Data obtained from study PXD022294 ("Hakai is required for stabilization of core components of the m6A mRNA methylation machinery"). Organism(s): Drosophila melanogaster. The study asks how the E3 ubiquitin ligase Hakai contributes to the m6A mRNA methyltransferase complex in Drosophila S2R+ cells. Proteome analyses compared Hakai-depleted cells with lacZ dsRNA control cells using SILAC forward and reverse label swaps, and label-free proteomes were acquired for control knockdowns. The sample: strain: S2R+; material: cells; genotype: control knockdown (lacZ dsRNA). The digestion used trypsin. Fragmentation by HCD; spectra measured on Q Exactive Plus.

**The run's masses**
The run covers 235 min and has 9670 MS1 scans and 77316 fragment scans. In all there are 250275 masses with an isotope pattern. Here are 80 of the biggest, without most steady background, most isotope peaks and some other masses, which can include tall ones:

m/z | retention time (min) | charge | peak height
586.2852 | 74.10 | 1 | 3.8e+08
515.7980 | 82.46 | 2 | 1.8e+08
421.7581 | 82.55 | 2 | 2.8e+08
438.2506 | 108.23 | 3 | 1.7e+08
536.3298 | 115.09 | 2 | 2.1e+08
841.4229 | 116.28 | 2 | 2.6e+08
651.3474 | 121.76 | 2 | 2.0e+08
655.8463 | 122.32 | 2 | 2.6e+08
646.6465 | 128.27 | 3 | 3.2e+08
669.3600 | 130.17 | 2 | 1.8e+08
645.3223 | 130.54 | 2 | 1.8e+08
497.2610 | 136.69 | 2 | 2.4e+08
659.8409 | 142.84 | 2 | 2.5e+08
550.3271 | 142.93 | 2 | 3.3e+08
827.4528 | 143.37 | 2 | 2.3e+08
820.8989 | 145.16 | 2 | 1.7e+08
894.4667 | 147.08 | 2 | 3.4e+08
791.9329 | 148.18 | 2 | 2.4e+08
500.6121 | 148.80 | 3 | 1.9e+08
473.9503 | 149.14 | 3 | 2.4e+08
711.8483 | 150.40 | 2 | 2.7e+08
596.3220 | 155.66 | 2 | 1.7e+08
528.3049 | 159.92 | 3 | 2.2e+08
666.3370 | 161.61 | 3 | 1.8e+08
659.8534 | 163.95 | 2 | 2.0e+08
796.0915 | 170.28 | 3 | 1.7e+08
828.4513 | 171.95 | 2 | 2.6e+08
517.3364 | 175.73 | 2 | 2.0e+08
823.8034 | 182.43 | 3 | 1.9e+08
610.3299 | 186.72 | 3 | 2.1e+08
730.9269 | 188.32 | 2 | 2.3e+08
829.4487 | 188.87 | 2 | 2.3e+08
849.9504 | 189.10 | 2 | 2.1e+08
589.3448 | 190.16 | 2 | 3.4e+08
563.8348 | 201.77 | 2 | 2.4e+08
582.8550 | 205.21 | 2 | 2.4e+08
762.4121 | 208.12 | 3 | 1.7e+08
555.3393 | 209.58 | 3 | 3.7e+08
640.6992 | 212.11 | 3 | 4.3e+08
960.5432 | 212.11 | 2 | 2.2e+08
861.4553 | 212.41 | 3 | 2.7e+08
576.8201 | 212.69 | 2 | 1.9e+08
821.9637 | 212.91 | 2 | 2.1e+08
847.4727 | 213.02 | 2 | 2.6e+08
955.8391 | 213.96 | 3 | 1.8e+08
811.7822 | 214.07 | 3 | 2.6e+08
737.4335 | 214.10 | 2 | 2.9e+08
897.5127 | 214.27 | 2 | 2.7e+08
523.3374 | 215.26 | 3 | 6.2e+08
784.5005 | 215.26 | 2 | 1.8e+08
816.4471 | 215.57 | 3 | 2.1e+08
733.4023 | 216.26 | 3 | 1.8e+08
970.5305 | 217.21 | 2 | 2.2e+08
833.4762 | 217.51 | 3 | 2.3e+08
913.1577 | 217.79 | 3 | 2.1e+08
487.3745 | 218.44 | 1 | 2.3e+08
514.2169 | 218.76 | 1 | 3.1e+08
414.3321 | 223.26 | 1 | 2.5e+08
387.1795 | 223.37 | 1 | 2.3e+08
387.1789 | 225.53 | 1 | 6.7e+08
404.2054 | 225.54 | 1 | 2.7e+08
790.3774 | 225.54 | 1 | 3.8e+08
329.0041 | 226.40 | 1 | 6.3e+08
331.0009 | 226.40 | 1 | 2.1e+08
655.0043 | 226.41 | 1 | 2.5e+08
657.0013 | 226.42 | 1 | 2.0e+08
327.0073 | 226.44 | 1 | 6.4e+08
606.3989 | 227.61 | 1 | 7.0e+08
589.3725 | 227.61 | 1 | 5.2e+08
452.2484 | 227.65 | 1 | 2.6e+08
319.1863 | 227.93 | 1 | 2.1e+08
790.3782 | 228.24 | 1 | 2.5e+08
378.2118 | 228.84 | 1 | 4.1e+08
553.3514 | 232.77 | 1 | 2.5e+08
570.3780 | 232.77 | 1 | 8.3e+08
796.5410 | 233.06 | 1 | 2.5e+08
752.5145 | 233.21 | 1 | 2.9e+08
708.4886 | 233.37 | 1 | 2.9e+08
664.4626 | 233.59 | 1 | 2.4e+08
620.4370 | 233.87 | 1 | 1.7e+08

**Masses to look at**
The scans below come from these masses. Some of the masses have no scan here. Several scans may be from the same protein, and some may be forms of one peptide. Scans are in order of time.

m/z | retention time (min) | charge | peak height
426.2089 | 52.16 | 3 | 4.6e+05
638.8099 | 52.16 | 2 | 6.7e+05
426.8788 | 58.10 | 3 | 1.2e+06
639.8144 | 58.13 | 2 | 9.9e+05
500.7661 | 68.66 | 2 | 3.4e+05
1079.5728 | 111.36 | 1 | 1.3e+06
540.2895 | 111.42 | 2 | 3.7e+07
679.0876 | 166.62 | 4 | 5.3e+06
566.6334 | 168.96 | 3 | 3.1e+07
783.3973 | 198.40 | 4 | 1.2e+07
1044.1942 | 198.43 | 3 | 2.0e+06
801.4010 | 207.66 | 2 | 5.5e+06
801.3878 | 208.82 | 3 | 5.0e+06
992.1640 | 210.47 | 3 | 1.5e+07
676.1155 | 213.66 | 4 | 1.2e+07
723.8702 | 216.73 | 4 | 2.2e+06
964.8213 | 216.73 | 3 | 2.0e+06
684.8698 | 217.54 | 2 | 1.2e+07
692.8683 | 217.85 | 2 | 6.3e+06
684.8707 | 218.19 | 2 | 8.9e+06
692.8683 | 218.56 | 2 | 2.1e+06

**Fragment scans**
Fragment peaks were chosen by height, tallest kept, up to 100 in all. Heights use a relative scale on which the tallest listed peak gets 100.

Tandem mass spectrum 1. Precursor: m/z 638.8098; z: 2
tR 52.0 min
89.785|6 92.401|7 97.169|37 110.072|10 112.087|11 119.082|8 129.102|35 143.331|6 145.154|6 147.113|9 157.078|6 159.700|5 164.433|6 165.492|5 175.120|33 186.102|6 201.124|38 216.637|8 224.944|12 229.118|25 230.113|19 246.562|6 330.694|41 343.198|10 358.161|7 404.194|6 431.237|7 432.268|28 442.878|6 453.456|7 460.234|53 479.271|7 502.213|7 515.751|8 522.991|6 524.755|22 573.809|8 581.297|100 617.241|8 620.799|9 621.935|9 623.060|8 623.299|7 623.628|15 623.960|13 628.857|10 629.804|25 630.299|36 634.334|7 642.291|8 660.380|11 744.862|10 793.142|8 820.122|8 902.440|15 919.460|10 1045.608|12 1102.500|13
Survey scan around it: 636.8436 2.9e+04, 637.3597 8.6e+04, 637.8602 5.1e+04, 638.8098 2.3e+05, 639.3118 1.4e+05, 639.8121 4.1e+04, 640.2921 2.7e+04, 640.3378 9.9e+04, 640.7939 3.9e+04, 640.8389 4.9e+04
Fragment annotation:
* 112.087 = imm(R-NH3)
* 175.120 = y1
* 201.124 = a2
* 229.118 = b2
* 330.694 = y5++
* 358.161 = b3
* 432.268 = y3
* 460.234 = y8++
* 502.213 = b5
* 515.751 = y9-H2O++
* 524.755 = y9++
* 581.297 = y10++
* 617.241 = b6
* 629.804 = parent-H2O++
* 630.299 = parent-NH3++
* 660.380 = y5
* 902.440 = y8-NH3
* 919.460 = y8
* 1102.500 = b10
Proposed peptide: DIEGSDIDTRR - almost certain, 99%
Protein: Exportin-2 (Cse1, Q9XZU1)

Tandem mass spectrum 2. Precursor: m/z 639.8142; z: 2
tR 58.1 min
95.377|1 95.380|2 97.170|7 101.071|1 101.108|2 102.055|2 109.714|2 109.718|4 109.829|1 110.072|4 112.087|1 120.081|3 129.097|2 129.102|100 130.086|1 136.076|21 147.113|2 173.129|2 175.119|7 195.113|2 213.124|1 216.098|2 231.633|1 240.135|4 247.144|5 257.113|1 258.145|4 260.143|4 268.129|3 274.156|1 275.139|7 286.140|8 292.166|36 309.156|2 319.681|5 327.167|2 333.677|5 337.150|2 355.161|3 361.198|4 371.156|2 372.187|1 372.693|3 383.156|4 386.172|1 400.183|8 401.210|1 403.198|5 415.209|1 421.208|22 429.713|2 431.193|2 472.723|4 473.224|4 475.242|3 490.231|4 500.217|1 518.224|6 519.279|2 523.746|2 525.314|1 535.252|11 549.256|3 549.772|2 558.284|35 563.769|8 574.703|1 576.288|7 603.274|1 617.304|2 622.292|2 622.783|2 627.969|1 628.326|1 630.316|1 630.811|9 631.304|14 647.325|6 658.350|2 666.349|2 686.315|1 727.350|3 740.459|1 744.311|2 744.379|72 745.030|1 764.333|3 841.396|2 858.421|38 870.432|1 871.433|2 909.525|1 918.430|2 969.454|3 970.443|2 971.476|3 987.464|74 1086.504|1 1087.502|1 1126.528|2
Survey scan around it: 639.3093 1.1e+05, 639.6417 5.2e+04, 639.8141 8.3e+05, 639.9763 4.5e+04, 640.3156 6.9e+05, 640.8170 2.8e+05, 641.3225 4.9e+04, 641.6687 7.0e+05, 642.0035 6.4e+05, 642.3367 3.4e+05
Fragment annotation:
* 101.108 = imm(K)
* 102.055 = imm(E)
* 112.087 = imm(R-NH3)
* 136.076 = imm(Y)
* 175.119 = y1
* 216.098 = int TN
* 240.135 = int KE-H2O
* 258.145 = int KE
* 274.156 = b2-H2O
* 275.139 = b2-NH3
* 292.166 = b2
* 361.198 = y2
* 372.187 = int KEN
* 372.693 = y6++
* 403.198 = b3-H2O
* 421.208 = b3
* 429.713 = y7++
* 475.242 = y3
* 518.224 = b4-NH3
* 535.252 = b4
* 549.772 = y9-NH3++
* 558.284 = y9++
* 576.288 = y4
* 630.811 = parent-H2O++
* 631.304 = parent-NH3++
* 647.325 = y5
* 686.315 = b6-NH3
* 727.350 = y6-NH3
* 744.379 = y6
* 841.396 = y7-NH3
* 858.421 = y7
* 918.430 = b8
* 969.454 = y8-H2O
* 970.443 = y8-NH3
* 987.464 = y8
* 1086.504 = b9-H2O
* 1087.502 = b9-H2O isotope
Proposed peptide: YKENPATNWR - almost certain, 99%
Protein: Exportin-2 (Cse1, Q9XZU1)

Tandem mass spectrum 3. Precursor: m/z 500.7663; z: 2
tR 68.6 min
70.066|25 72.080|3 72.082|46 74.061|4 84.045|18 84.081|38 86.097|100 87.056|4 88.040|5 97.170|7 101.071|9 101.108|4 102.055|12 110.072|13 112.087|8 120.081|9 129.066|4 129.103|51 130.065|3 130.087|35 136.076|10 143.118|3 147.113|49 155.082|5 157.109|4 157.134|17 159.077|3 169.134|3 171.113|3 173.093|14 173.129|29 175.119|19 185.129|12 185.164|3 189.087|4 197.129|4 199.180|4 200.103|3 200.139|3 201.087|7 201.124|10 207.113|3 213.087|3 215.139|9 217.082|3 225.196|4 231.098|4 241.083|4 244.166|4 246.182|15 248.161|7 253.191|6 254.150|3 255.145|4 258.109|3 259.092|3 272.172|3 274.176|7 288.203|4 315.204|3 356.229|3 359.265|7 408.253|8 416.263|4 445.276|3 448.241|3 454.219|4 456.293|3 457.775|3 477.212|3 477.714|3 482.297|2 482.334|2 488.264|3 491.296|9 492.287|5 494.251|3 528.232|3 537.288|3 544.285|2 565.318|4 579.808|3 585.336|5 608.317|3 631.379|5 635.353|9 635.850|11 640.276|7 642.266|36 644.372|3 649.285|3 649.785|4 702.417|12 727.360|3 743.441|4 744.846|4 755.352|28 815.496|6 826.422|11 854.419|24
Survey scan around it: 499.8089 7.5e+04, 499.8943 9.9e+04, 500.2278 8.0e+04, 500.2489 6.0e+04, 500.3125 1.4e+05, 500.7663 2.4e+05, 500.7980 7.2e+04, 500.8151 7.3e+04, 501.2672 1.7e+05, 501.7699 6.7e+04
Fragment annotation: no assignments
Proposed peptide: no peptide assigned

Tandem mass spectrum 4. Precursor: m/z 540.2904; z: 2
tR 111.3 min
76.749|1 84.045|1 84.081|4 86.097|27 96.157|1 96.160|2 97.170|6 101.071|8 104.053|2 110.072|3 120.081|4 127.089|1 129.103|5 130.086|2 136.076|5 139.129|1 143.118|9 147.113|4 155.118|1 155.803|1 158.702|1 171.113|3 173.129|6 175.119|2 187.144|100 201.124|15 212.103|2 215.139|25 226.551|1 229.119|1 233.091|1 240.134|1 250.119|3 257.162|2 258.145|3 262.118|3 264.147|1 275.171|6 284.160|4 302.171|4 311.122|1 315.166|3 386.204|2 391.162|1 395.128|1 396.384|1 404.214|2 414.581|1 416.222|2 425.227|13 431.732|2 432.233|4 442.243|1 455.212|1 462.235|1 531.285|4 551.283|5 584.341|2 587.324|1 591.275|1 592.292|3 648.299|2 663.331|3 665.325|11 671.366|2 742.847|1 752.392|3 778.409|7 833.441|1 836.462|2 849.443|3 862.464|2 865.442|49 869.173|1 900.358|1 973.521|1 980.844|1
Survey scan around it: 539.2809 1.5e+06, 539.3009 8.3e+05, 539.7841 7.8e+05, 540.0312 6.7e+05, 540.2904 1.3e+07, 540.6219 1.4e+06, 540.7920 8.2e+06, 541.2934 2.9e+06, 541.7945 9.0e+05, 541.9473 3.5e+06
Fragment annotation:
* 84.045 = imm(E-H2O)
* 84.081 = imm(K-NH3)
* 86.097 = imm(L/I)
* 101.071 = imm(Q)
* 120.081 = imm(F)
* 129.103 = y1-H2O
* 130.086 = y1-NH3
* 147.113 = y1
* 173.129 = int LS-CO
* 187.144 = a2
* 201.124 = int LS
* 215.139 = b2
* 257.162 = y2-H2O
* 258.145 = y2-NH3
* 262.118 = int NF
* 275.171 = y2
* 284.160 = b3-H2O
* 302.171 = b3
* 315.166 = int SIN
* 386.204 = y3-H2O
* 391.162 = int NFE
* 404.214 = y3
* 462.235 = int SINF
* 531.285 = parent-H2O++
* 551.283 = y4
* 648.299 = y5-NH3
* 665.325 = y5
* 778.409 = y6
* 865.442 = y7
Proposed peptide: TLSINFEQK - almost certain, 99%
Protein: Exportin-2 (Cse1, Q9XZU1)

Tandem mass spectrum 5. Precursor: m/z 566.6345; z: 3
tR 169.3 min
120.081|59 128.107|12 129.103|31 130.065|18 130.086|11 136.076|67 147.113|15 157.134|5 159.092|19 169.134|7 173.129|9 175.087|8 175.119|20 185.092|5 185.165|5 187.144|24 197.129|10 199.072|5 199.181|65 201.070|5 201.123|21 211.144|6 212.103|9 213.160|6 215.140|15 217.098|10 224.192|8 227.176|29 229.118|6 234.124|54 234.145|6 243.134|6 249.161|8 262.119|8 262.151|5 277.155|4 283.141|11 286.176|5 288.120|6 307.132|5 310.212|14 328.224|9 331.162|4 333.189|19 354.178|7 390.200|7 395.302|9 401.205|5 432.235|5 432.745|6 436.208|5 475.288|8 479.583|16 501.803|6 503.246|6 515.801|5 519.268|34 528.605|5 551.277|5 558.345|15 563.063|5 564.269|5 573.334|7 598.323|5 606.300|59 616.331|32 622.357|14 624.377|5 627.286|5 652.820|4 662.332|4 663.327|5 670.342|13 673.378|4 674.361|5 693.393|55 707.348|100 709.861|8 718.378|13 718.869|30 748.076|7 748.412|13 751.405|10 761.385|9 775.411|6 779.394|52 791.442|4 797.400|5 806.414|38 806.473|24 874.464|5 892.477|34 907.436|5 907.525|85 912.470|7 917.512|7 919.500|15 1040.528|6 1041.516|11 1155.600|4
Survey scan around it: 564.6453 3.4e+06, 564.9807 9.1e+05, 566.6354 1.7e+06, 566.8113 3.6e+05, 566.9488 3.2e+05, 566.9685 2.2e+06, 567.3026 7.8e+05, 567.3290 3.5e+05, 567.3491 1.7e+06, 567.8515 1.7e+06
Fragment annotation:
* 136.076 = imm(Y)
* 159.092 = imm(W)
* 175.119 = y1
* 262.151 = y2
* 286.176 = int TAI
* 288.120 = int DTA
* 331.162 = b3
* 333.189 = y3
* 354.178 = y6++
* 390.200 = b7++
* 401.205 = int DTAI
* 503.246 = b5
* 519.268 = y4
* 598.323 = y10++
* 606.300 = y5
* 616.331 = b6
* 707.348 = y6
* 718.869 = b13++
* 761.385 = b7-H2O
* 779.394 = b7
* 806.414 = y7
* 874.464 = b8-H2O
* 892.477 = b8
* 919.500 = y8
Proposed peptide: SKDTAIYLVTSWASR - almost certain, 99%
Protein: Exportin-2 (Cse1, Q9XZU1)

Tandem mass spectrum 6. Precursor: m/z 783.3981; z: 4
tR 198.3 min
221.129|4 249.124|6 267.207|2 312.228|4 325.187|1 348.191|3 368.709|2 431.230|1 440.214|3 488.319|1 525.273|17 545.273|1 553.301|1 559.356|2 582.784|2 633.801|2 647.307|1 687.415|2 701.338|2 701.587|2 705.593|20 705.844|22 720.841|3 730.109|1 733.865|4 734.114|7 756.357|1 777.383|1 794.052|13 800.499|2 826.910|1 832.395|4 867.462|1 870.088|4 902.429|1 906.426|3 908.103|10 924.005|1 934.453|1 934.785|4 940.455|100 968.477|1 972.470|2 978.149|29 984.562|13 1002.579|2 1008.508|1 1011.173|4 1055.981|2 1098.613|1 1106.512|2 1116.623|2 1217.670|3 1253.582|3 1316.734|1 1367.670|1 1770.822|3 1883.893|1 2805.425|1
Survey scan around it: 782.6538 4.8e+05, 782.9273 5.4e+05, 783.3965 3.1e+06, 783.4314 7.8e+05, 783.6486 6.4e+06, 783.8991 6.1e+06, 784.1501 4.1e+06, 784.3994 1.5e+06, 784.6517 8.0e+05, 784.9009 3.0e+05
Fragment annotation:
* 312.228 = b3
* 325.187 = int IPN
* 368.709 = y5++
* 440.214 = int PNLD
* 525.273 = y8++
* 553.301 = int PNLDI
* 582.784 = y9++
* 647.307 = y10++
* 705.593 = y23++++
* 705.844 = y23++++ isotope
* 720.841 = y11++
* 733.865 = y24++++
* 734.114 = y24++++ isotope
* 756.357 = y18+++
* 777.383 = y12++
* 794.052 = y19+++
* 832.395 = y20+++
* 870.088 = y21+++
* 906.426 = y14++
* 908.103 = y22+++
* 940.455 = y23+++
* 978.149 = y24+++
* 1011.173 = y25+++
* 1055.981 = y17++
Proposed peptide: VVIPNLDIRPSDEEIFEDSPEEYIRR - almost certain, 99%
Protein: Exportin-2 (Cse1, Q9XZU1)

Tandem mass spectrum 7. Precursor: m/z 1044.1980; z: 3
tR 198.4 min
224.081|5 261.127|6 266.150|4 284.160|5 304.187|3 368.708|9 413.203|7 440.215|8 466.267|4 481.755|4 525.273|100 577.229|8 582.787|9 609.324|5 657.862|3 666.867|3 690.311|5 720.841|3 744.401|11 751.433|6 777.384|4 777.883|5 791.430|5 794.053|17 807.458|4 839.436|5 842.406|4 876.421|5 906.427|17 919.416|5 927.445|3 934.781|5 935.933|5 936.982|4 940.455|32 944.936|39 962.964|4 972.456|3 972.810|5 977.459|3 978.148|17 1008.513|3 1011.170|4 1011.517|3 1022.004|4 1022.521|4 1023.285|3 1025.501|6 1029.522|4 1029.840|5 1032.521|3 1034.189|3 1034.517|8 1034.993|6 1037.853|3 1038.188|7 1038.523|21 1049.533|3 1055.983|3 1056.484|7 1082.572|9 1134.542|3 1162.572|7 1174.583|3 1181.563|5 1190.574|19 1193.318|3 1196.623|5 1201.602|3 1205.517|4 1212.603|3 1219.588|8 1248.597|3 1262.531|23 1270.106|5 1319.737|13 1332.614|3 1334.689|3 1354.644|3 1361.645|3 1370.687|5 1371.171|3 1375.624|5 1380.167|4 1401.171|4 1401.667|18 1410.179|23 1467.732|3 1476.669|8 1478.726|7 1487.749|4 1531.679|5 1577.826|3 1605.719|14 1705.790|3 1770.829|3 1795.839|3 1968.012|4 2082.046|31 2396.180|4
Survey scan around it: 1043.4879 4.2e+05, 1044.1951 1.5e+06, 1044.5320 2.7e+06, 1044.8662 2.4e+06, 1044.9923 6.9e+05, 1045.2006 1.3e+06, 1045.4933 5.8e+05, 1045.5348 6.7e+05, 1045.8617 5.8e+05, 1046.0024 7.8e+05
Same neutral mass as scan 6, at another charge and at about the same time. The peaks in common include scan 6's y9++, y11++, y12++, y14++, y17++, y23+++, y24+++ and y25+++.
Fragment annotation:
* 304.187 = y4++
* 368.708 = y5++
* 440.215 = int PNLD
* 481.755 = y7++
* 525.273 = y8++
* 582.787 = y9++
* 720.841 = y11++
* 751.433 = b7
* 777.384 = y12++
* 777.883 = y12++ isotope
* 906.427 = y14++
* 940.455 = y23+++
* 978.148 = y24+++
* 1011.170 = y25+++
* 1032.521 = y8-NH3
* 1038.188 = parent-H2O+++
* 1038.523 = parent-NH3+++
* 1049.533 = y8
* 1055.983 = y17++
* 1056.484 = y17++ isotope
* 1181.563 = y19-H2O++
* 1190.574 = y19++
* 1319.737 = b12
* 1361.645 = y22++
* 1401.171 = y23-H2O++
* 1401.667 = y23-NH3++
* 1410.179 = y23++
* 1478.726 = b25++
* 1577.826 = b14
* 2082.046 = b18
Proposed peptide: VVIPNLDIRPSDEEIFEDSPEEYIRR - almost certain, 99%
Protein: Exportin-2 (Cse1, Q9XZU1)

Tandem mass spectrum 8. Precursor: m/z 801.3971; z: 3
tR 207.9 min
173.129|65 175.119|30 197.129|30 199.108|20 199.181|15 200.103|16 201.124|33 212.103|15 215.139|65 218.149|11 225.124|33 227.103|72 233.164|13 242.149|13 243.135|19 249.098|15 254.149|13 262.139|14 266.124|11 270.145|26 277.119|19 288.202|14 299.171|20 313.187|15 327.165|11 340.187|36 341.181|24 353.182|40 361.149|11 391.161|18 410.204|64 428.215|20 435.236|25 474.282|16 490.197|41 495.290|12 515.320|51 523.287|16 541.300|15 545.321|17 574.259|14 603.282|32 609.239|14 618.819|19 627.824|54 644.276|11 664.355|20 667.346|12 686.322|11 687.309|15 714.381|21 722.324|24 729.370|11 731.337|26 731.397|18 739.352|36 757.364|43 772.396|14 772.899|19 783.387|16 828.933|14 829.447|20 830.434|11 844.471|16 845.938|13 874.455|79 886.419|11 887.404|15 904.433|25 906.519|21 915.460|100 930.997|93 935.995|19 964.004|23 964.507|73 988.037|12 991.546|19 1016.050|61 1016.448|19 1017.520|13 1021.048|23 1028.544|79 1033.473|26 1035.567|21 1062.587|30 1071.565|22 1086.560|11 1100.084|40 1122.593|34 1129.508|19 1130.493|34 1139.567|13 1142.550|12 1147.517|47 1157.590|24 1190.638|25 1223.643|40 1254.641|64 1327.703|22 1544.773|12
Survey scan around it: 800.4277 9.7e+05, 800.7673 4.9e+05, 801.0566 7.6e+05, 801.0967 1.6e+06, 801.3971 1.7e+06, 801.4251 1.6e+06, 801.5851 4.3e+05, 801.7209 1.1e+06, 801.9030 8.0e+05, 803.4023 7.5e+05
Fragment annotation:
* 249.098 = b2-NH3
* 262.139 = y2
* 266.124 = b2
* 313.187 = int LAQ
* 340.187 = int PEI
* 391.161 = int FEN
* 490.197 = y3
* 574.259 = b9++
* 603.282 = y4
* 618.819 = y10-H2O++
* 627.824 = y10++
* 644.276 = b5
* 687.309 = b11++
* 729.370 = a6
* 731.337 = y5
* 739.352 = b6-H2O
* 757.364 = b6
* 886.419 = b7-H2O
* 887.404 = b7-NH3
* 904.433 = b7
* 915.460 = y7
* 1016.448 = b8-NH3
* 1028.544 = y8
* 1033.473 = b8
* 1129.508 = b9-H2O
* 1130.493 = b9-NH3
* 1139.567 = y9-H2O
* 1147.517 = b9
* 1157.590 = y9
* 1254.641 = y10
Proposed peptide: QHYQSIFENPEILAQIC[+125.0477]DK selected as M+1 - highly likely, 90%
Protein: Exportin-2 (Cse1, Q9XZU1)

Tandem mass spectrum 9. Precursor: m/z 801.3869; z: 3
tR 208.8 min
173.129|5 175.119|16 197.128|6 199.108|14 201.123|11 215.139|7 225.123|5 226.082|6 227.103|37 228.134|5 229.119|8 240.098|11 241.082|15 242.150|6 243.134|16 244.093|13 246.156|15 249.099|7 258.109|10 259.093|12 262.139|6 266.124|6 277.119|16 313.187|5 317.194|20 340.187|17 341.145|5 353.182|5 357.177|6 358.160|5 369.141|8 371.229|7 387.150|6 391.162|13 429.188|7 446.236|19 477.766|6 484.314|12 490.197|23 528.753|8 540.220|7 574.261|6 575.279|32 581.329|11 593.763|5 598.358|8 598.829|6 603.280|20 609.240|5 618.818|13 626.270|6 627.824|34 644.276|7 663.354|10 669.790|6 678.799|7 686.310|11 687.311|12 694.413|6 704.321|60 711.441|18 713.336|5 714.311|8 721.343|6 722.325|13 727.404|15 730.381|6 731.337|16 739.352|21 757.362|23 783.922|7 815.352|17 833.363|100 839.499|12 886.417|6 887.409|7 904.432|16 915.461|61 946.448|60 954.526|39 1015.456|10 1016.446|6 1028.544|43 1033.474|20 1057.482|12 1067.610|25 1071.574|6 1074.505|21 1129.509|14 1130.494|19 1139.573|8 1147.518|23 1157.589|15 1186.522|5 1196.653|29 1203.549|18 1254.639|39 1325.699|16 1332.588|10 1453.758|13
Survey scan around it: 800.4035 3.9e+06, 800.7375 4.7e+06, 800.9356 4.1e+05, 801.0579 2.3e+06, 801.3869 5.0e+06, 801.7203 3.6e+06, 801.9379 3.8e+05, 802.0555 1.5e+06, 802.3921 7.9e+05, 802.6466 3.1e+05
Fragment annotation:
* 249.099 = b2-NH3
* 262.139 = y2
* 266.124 = b2
* 313.187 = int LAQ
* 340.187 = int PEI
* 341.145 = int ENP
* 391.162 = int FEN
* 429.188 = b3
* 490.197 = y3
* 540.220 = b4-NH3
* 574.261 = b9++
* 603.280 = y4
* 618.818 = y10-H2O++
* 626.270 = b5-H2O
* 627.824 = y10++
* 644.276 = b5
* 678.799 = b11-NH3++
* 687.311 = b11++
* 713.336 = y5-H2O
* 714.311 = y5-NH3
* 731.337 = y5
* 739.352 = b6-H2O
* 757.362 = b6
* 886.417 = b7-H2O
* 887.409 = b7-NH3
* 904.432 = b7
* 915.461 = y7
* 1015.456 = b8-H2O
* 1016.446 = b8-NH3
* 1028.544 = y8
* 1033.474 = b8
* 1129.509 = b9-H2O
* 1130.494 = b9-NH3
* 1139.573 = y9-H2O
* 1147.518 = b9
* 1157.589 = y9
* 1254.639 = y10
Proposed peptide: QHYQSIFENPEILAQIC[+125.0477]DK selected as M+1 - almost certain, 99%
Protein: Exportin-2 (Cse1, Q9XZU1)

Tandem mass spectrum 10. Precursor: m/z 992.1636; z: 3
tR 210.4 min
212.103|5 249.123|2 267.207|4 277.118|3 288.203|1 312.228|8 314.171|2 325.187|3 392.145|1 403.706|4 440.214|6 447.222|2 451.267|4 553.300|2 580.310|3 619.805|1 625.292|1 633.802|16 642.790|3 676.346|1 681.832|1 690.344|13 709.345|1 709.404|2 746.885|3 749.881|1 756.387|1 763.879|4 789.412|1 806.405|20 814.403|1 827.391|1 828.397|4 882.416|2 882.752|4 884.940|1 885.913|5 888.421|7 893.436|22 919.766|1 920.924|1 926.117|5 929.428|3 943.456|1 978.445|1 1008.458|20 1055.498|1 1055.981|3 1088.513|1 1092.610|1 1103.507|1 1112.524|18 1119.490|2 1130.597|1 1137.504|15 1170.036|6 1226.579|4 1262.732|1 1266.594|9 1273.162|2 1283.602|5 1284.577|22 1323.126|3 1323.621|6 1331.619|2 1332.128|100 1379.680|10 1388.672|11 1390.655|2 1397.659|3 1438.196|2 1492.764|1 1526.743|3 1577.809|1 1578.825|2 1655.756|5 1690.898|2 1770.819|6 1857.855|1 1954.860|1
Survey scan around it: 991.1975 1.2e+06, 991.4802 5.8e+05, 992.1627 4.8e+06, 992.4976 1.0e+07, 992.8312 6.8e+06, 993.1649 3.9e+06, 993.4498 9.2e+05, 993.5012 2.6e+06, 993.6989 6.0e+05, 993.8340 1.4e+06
Against scan 6, the neutral mass is about 156.09 Da lighter. The peaks in common include scan 6's b3. Shifted by that mass, divided by the ion's charge: scan 6's y8++ to 447.222 (y7++ here), y11++ to 642.790 (y10++ here), y23+++ to 888.421 (y22+++ here), y24+++ to 926.117 (y23+++ here).
Fragment annotation:
* 212.103 = int PN
* 249.123 = int FE-CO
* 277.118 = int FE
* 288.203 = y2
* 312.228 = b3
* 325.187 = int IPN
* 392.145 = int FED
* 403.706 = y6++
* 440.214 = int PNLD
* 447.222 = y7++
* 451.267 = y3
* 553.300 = int PNLDI
* 580.310 = y4
* 642.790 = y10++
* 709.345 = y5
* 709.404 = int PNLDIR
* 789.412 = b14++
* 806.405 = y6
* 888.421 = y22+++
* 893.436 = y7
* 926.117 = y23+++
* 1008.458 = y8
* 1055.981 = y17++
* 1112.524 = y18++
* 1119.490 = y9-H2O
* 1137.504 = y9
* 1170.036 = y19++
* 1226.579 = y20++
* 1283.602 = y21++
* 1284.577 = y10
* 1323.126 = y22-H2O++
* 1323.621 = y22-NH3++
* 1332.128 = y22++
* 1388.672 = y23++
* 1397.659 = y11
* 1438.196 = y24++
* 1577.809 = b14
* 1578.825 = b14 isotope
* 1655.756 = y13
* 1690.898 = b15
* 1954.860 = y16
Proposed peptide: VVIPNLDIRPSDEEIFEDSPEEYIR - almost certain, 99%
Protein: Exportin-2 (Cse1, Q9XZU1)

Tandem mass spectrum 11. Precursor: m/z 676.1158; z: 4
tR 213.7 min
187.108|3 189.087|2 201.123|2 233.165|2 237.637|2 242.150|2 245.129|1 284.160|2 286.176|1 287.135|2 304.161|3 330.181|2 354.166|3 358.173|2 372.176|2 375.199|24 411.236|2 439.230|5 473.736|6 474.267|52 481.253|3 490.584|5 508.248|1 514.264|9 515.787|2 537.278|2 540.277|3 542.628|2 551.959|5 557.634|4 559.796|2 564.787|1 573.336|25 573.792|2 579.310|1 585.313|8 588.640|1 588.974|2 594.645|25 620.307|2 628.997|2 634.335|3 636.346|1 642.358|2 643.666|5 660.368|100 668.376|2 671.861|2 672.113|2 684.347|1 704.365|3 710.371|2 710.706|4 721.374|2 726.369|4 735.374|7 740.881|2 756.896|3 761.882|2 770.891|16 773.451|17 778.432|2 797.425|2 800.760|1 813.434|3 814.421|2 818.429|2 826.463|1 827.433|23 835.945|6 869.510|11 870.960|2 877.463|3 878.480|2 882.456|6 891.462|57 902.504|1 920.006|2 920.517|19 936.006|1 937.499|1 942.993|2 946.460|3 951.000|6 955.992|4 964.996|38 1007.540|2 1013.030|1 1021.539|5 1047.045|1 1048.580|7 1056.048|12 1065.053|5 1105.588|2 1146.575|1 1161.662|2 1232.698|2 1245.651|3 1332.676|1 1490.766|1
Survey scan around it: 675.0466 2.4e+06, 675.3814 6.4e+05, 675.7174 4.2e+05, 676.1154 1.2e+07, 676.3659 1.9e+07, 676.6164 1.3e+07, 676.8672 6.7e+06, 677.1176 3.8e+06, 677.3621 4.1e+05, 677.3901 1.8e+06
Fragment annotation: no assignments
Proposed peptide: unassigned

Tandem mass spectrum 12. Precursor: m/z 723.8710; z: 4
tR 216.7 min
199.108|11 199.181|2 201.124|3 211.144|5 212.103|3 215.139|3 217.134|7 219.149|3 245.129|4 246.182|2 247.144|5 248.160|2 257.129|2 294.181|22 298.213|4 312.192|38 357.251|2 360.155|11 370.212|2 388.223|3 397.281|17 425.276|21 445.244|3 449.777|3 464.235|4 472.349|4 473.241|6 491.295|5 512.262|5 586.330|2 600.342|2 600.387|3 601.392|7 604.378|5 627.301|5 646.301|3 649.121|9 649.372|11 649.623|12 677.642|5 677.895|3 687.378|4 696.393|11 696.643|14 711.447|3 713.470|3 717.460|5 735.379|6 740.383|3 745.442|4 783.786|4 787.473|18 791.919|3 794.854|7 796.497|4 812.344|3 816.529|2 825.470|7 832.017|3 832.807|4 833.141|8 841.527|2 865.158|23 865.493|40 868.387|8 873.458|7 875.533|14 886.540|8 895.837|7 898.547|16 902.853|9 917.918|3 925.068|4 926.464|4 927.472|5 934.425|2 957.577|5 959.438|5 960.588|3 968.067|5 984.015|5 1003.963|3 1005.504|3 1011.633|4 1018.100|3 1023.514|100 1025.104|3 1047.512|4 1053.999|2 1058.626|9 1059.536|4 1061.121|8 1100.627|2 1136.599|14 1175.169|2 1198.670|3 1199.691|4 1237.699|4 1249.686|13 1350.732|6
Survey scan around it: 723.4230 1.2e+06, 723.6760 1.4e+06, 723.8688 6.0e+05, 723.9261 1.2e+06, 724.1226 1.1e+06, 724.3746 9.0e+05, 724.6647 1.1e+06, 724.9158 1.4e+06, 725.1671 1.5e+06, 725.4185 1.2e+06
Fragment annotation:
* 246.182 = y2
* 472.349 = y4
* 601.392 = y5
* 787.473 = y6
* 794.854 = b12++
* 812.344 = b6
* 868.387 = b13++
* 886.540 = y7
* 917.918 = b14++
* 957.577 = y8
* 959.438 = b15-H2O++
* 1003.963 = b16++
* 1058.626 = y9
Proposed peptide: KYDEEFKPFM[+15.9949]EQFVTAVWELLVK - highly likely, 90%
Protein: Exportin-2 (Cse1, Q9XZU1)
Likely interfering peptide: IPPNPQEAEAVSAAVHELLLVLLTSRK/4 at m/z 724.66, with b2 211.144, y4 491.295, y5 604.378, y6 717.460, y7 816.529, b10 1047.512

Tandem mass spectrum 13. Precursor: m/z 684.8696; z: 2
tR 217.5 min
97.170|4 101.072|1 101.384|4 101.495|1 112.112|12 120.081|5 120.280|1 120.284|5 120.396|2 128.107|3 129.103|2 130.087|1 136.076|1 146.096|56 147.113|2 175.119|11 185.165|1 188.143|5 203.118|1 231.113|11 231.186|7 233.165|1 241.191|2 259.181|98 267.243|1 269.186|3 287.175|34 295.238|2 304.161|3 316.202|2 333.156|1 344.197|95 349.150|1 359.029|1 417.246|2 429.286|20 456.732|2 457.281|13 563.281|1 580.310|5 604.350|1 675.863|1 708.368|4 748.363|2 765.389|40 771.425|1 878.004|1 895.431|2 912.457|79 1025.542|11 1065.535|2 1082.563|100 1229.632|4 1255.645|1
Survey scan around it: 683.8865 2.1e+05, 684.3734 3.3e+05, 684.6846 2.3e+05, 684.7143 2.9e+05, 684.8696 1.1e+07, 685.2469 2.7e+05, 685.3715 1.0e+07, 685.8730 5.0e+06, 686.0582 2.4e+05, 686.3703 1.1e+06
Fragment annotation:
* 101.072 = imm(Q)
* 112.112 = a1
* 120.081 = imm(F)
* 136.076 = imm(Y)
* 175.119 = y1
* 259.181 = a2
* 287.175 = b2
* 304.161 = y2
* 316.202 = a3
* 333.156 = int FGQ
* 344.197 = b3
* 349.150 = int GQY
* 417.246 = y3
* 429.286 = a4
* 456.732 = y7++
* 457.281 = b4
* 563.281 = y4-NH3
* 580.310 = y4
* 604.350 = b5
* 675.863 = parent-H2O++
* 708.368 = y5
* 748.363 = y6-NH3
* 765.389 = y6
* 771.425 = b7-H2O
* 895.431 = y7-NH3
* 912.457 = y7
* 1025.542 = y8
* 1065.535 = y9-NH3
* 1082.563 = y9
* 1229.632 = y10
Proposed peptide: [+26.0157]-IFGIFGQYLER - highly likely, 85%
Protein: Exportin-2 (Cse1, Q9XZU1)

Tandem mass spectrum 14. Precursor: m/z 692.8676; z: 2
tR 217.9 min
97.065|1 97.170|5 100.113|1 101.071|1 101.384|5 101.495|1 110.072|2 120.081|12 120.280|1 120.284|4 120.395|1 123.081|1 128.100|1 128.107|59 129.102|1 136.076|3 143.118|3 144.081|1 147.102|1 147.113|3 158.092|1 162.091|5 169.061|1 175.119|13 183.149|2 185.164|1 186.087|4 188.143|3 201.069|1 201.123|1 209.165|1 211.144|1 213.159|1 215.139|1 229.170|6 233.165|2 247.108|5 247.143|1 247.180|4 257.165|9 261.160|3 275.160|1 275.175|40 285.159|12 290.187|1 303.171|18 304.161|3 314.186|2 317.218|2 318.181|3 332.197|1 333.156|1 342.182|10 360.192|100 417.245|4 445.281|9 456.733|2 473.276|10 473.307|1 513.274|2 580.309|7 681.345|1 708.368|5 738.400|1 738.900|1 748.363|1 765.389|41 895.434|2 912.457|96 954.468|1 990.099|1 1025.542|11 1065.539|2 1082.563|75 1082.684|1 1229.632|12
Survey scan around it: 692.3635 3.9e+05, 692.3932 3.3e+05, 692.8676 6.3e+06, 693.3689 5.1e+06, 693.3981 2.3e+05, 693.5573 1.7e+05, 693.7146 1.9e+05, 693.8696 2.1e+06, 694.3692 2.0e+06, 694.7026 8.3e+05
Relative to scan 13, the neutral mass is about 16.00 Da heavier. The peaks in common include scan 13's y4, y5, y6, y7, y7++, y8, y9 and y10. Shifted by that mass: that scan's b2 to 303.171, b3 to 360.192, b4 to 473.276.
Fragment annotation:
* 101.071 = imm(Q)
* 120.081 = imm(F)
* 128.107 = a1
* 136.076 = imm(Y)
* 158.092 = y1-NH3
* 175.119 = y1
* 186.087 = int GQ
* 233.165 = int IF-CO
* 261.160 = int IF
* 275.175 = a2
* 285.159 = b2-H2O
* 303.171 = b2
* 304.161 = y2
* 318.181 = int FGI
* 332.197 = a3
* 333.156 = int FGQ
* 342.182 = b3-H2O
* 360.192 = b3
* 417.245 = y3
* 445.281 = a4
* 456.733 = y7++
* 473.276 = b4
* 513.274 = y8++
* 580.309 = y4
* 708.368 = y5
* 748.363 = y6-NH3
* 765.389 = y6
* 895.434 = y7-NH3
* 912.457 = y7
* 1025.542 = y8
* 1065.539 = y9-NH3
* 1082.563 = y9
* 1229.632 = y10
Proposed peptide: [+42.0106]-IFGIFGQYLER - more likely than not, 80%
Protein: Exportin-2 (Cse1, Q9XZU1), if the peptide is right

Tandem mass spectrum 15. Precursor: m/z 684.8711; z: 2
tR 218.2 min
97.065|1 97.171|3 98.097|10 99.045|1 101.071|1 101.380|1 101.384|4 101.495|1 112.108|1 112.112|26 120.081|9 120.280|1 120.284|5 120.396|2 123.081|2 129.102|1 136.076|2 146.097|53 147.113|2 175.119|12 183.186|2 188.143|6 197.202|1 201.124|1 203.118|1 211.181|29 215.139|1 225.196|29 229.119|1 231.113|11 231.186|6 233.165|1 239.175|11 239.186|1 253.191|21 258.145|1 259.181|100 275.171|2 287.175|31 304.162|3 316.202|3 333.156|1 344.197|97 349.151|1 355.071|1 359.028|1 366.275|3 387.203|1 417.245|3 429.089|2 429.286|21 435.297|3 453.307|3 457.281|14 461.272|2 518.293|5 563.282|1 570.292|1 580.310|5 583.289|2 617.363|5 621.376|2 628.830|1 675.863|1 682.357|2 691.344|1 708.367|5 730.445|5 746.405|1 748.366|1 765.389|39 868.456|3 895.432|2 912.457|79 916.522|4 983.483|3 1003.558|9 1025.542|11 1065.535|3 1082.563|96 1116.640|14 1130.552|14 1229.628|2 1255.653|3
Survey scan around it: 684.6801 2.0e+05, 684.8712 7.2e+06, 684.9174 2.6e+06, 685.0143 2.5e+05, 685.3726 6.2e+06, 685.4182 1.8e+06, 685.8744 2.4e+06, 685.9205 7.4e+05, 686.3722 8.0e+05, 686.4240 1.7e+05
The same precursor as scan 13. Shared peaks include that scan's y3, y4, y5, y6, y7, y8, y9 and y10.
Fragment annotation:
* 101.071 = imm(Q)
* 112.112 = a1
* 120.081 = imm(F)
* 136.076 = imm(Y)
* 175.119 = y1
* 259.181 = a2
* 287.175 = b2
* 304.162 = y2
* 316.202 = a3
* 333.156 = int FGQ
* 344.197 = b3
* 349.151 = int GQY
* 417.245 = y3
* 429.286 = a4
* 457.281 = b4
* 563.282 = y4-NH3
* 580.310 = y4
* 675.863 = parent-H2O++
* 691.344 = y5-NH3
* 708.367 = y5
* 748.366 = y6-NH3
* 765.389 = y6
* 895.432 = y7-NH3
* 912.457 = y7
* 1025.542 = y8
* 1065.535 = y9-NH3
* 1082.563 = y9
* 1229.628 = y10
Proposed peptide: [+26.0157]-IFGIFGQYLER - highly likely, 85%
Protein: Exportin-2 (Cse1, Q9XZU1)

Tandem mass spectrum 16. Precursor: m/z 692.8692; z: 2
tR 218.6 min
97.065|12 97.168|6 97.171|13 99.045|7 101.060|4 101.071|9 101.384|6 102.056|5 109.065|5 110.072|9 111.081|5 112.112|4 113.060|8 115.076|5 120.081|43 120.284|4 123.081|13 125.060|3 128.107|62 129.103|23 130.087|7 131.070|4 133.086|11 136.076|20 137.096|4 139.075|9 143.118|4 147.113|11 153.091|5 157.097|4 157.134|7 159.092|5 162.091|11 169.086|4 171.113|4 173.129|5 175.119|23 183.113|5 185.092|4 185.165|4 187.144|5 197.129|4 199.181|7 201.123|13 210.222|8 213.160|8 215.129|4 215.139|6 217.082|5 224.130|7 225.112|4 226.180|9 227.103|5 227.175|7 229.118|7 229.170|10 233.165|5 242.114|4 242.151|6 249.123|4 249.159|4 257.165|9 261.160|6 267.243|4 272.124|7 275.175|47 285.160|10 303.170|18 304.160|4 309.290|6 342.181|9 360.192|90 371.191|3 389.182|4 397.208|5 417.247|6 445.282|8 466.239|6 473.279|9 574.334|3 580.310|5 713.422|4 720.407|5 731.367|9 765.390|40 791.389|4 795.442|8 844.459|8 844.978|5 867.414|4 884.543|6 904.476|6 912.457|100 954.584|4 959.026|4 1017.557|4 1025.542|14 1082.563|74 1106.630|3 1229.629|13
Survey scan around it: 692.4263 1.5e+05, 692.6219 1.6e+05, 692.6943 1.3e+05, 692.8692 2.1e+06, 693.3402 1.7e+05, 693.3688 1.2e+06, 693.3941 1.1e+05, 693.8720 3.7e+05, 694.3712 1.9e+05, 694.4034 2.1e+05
Compared with scan 15, the neutral mass is about 16.00 Da heavier. Shared peaks include that scan's y2, y3, y4, y6, y7, y8, y9 and y10. Shifted by that mass: that scan's b2 to 303.170, b3 to 360.192, b4 to 473.279.
Fragment annotation:
* 101.071 = imm(Q)
* 102.056 = imm(E)
* 120.081 = imm(F)
* 128.107 = a1
* 136.076 = imm(Y)
* 143.118 = int GI-CO
* 171.113 = int GI
* 175.119 = y1
* 233.165 = int IF-CO
* 261.160 = int IF
* 275.175 = a2
* 285.160 = b2-H2O
* 303.170 = b2
* 304.160 = y2
* 342.181 = b3-H2O
* 360.192 = b3
* 417.247 = y3
* 445.282 = a4
* 473.279 = b4
* 580.310 = y4
* 765.390 = y6
* 912.457 = y7
* 1025.542 = y8
* 1082.563 = y9
* 1229.629 = y10
Proposed peptide: [+42.0106]-IFGIFGQYLER - more likely than not, 80%
Protein: Exportin-2 (Cse1, Q9XZU1), if the peptide is right

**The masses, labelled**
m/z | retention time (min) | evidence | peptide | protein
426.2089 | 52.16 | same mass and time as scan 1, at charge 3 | DIEGSDIDTRR | Cse1
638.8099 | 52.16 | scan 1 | DIEGSDIDTRR | Cse1
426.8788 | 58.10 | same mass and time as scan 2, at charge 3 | YKENPATNWR | Cse1
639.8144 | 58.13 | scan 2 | YKENPATNWR | Cse1
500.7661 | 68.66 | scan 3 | unlabelled | -
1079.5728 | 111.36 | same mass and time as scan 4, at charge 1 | TLSINFEQK | Cse1
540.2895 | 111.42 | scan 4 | TLSINFEQK | Cse1
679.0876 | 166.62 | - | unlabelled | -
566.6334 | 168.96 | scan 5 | SKDTAIYLVTSWASR | Cse1
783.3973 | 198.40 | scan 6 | VVIPNLDIRPSDEEIFEDSPEEYIRR | Cse1
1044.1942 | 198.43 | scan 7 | VVIPNLDIRPSDEEIFEDSPEEYIRR | Cse1
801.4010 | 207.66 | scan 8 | QHYQSIFENPEILAQIC[+125.0477]DK selected as M+1 | Cse1
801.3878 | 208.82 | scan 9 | QHYQSIFENPEILAQIC[+125.0477]DK selected as M+1 | Cse1
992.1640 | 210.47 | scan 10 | VVIPNLDIRPSDEEIFEDSPEEYIR | Cse1
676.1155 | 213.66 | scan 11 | unlabelled | -
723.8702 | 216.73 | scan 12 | KYDEEFKPFM[+15.9949]EQFVTAVWELLVK | Cse1
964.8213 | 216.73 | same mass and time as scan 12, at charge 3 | KYDEEFKPFM[+15.9949]EQFVTAVWELLVK | Cse1
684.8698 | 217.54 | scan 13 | [+26.0157]-IFGIFGQYLER | Cse1
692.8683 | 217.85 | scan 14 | [+42.0106]-IFGIFGQYLER (uncertain) | Cse1, if the peptide is right
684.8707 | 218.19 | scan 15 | [+26.0157]-IFGIFGQYLER | Cse1
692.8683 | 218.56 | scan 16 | [+42.0106]-IFGIFGQYLER (uncertain) | Cse1, if the peptide is right

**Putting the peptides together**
- Scans 1, 2, 4, 5, 6, 7, 8, 9, 10, 12, 13 and 15: 9 peptides of Exportin-2 (Cse1, Q9XZU1). These scans cover residues 284-306, 331-386, 395-414 and 419-443 of its 975 residues. Scans 14 and 16 may belong here too.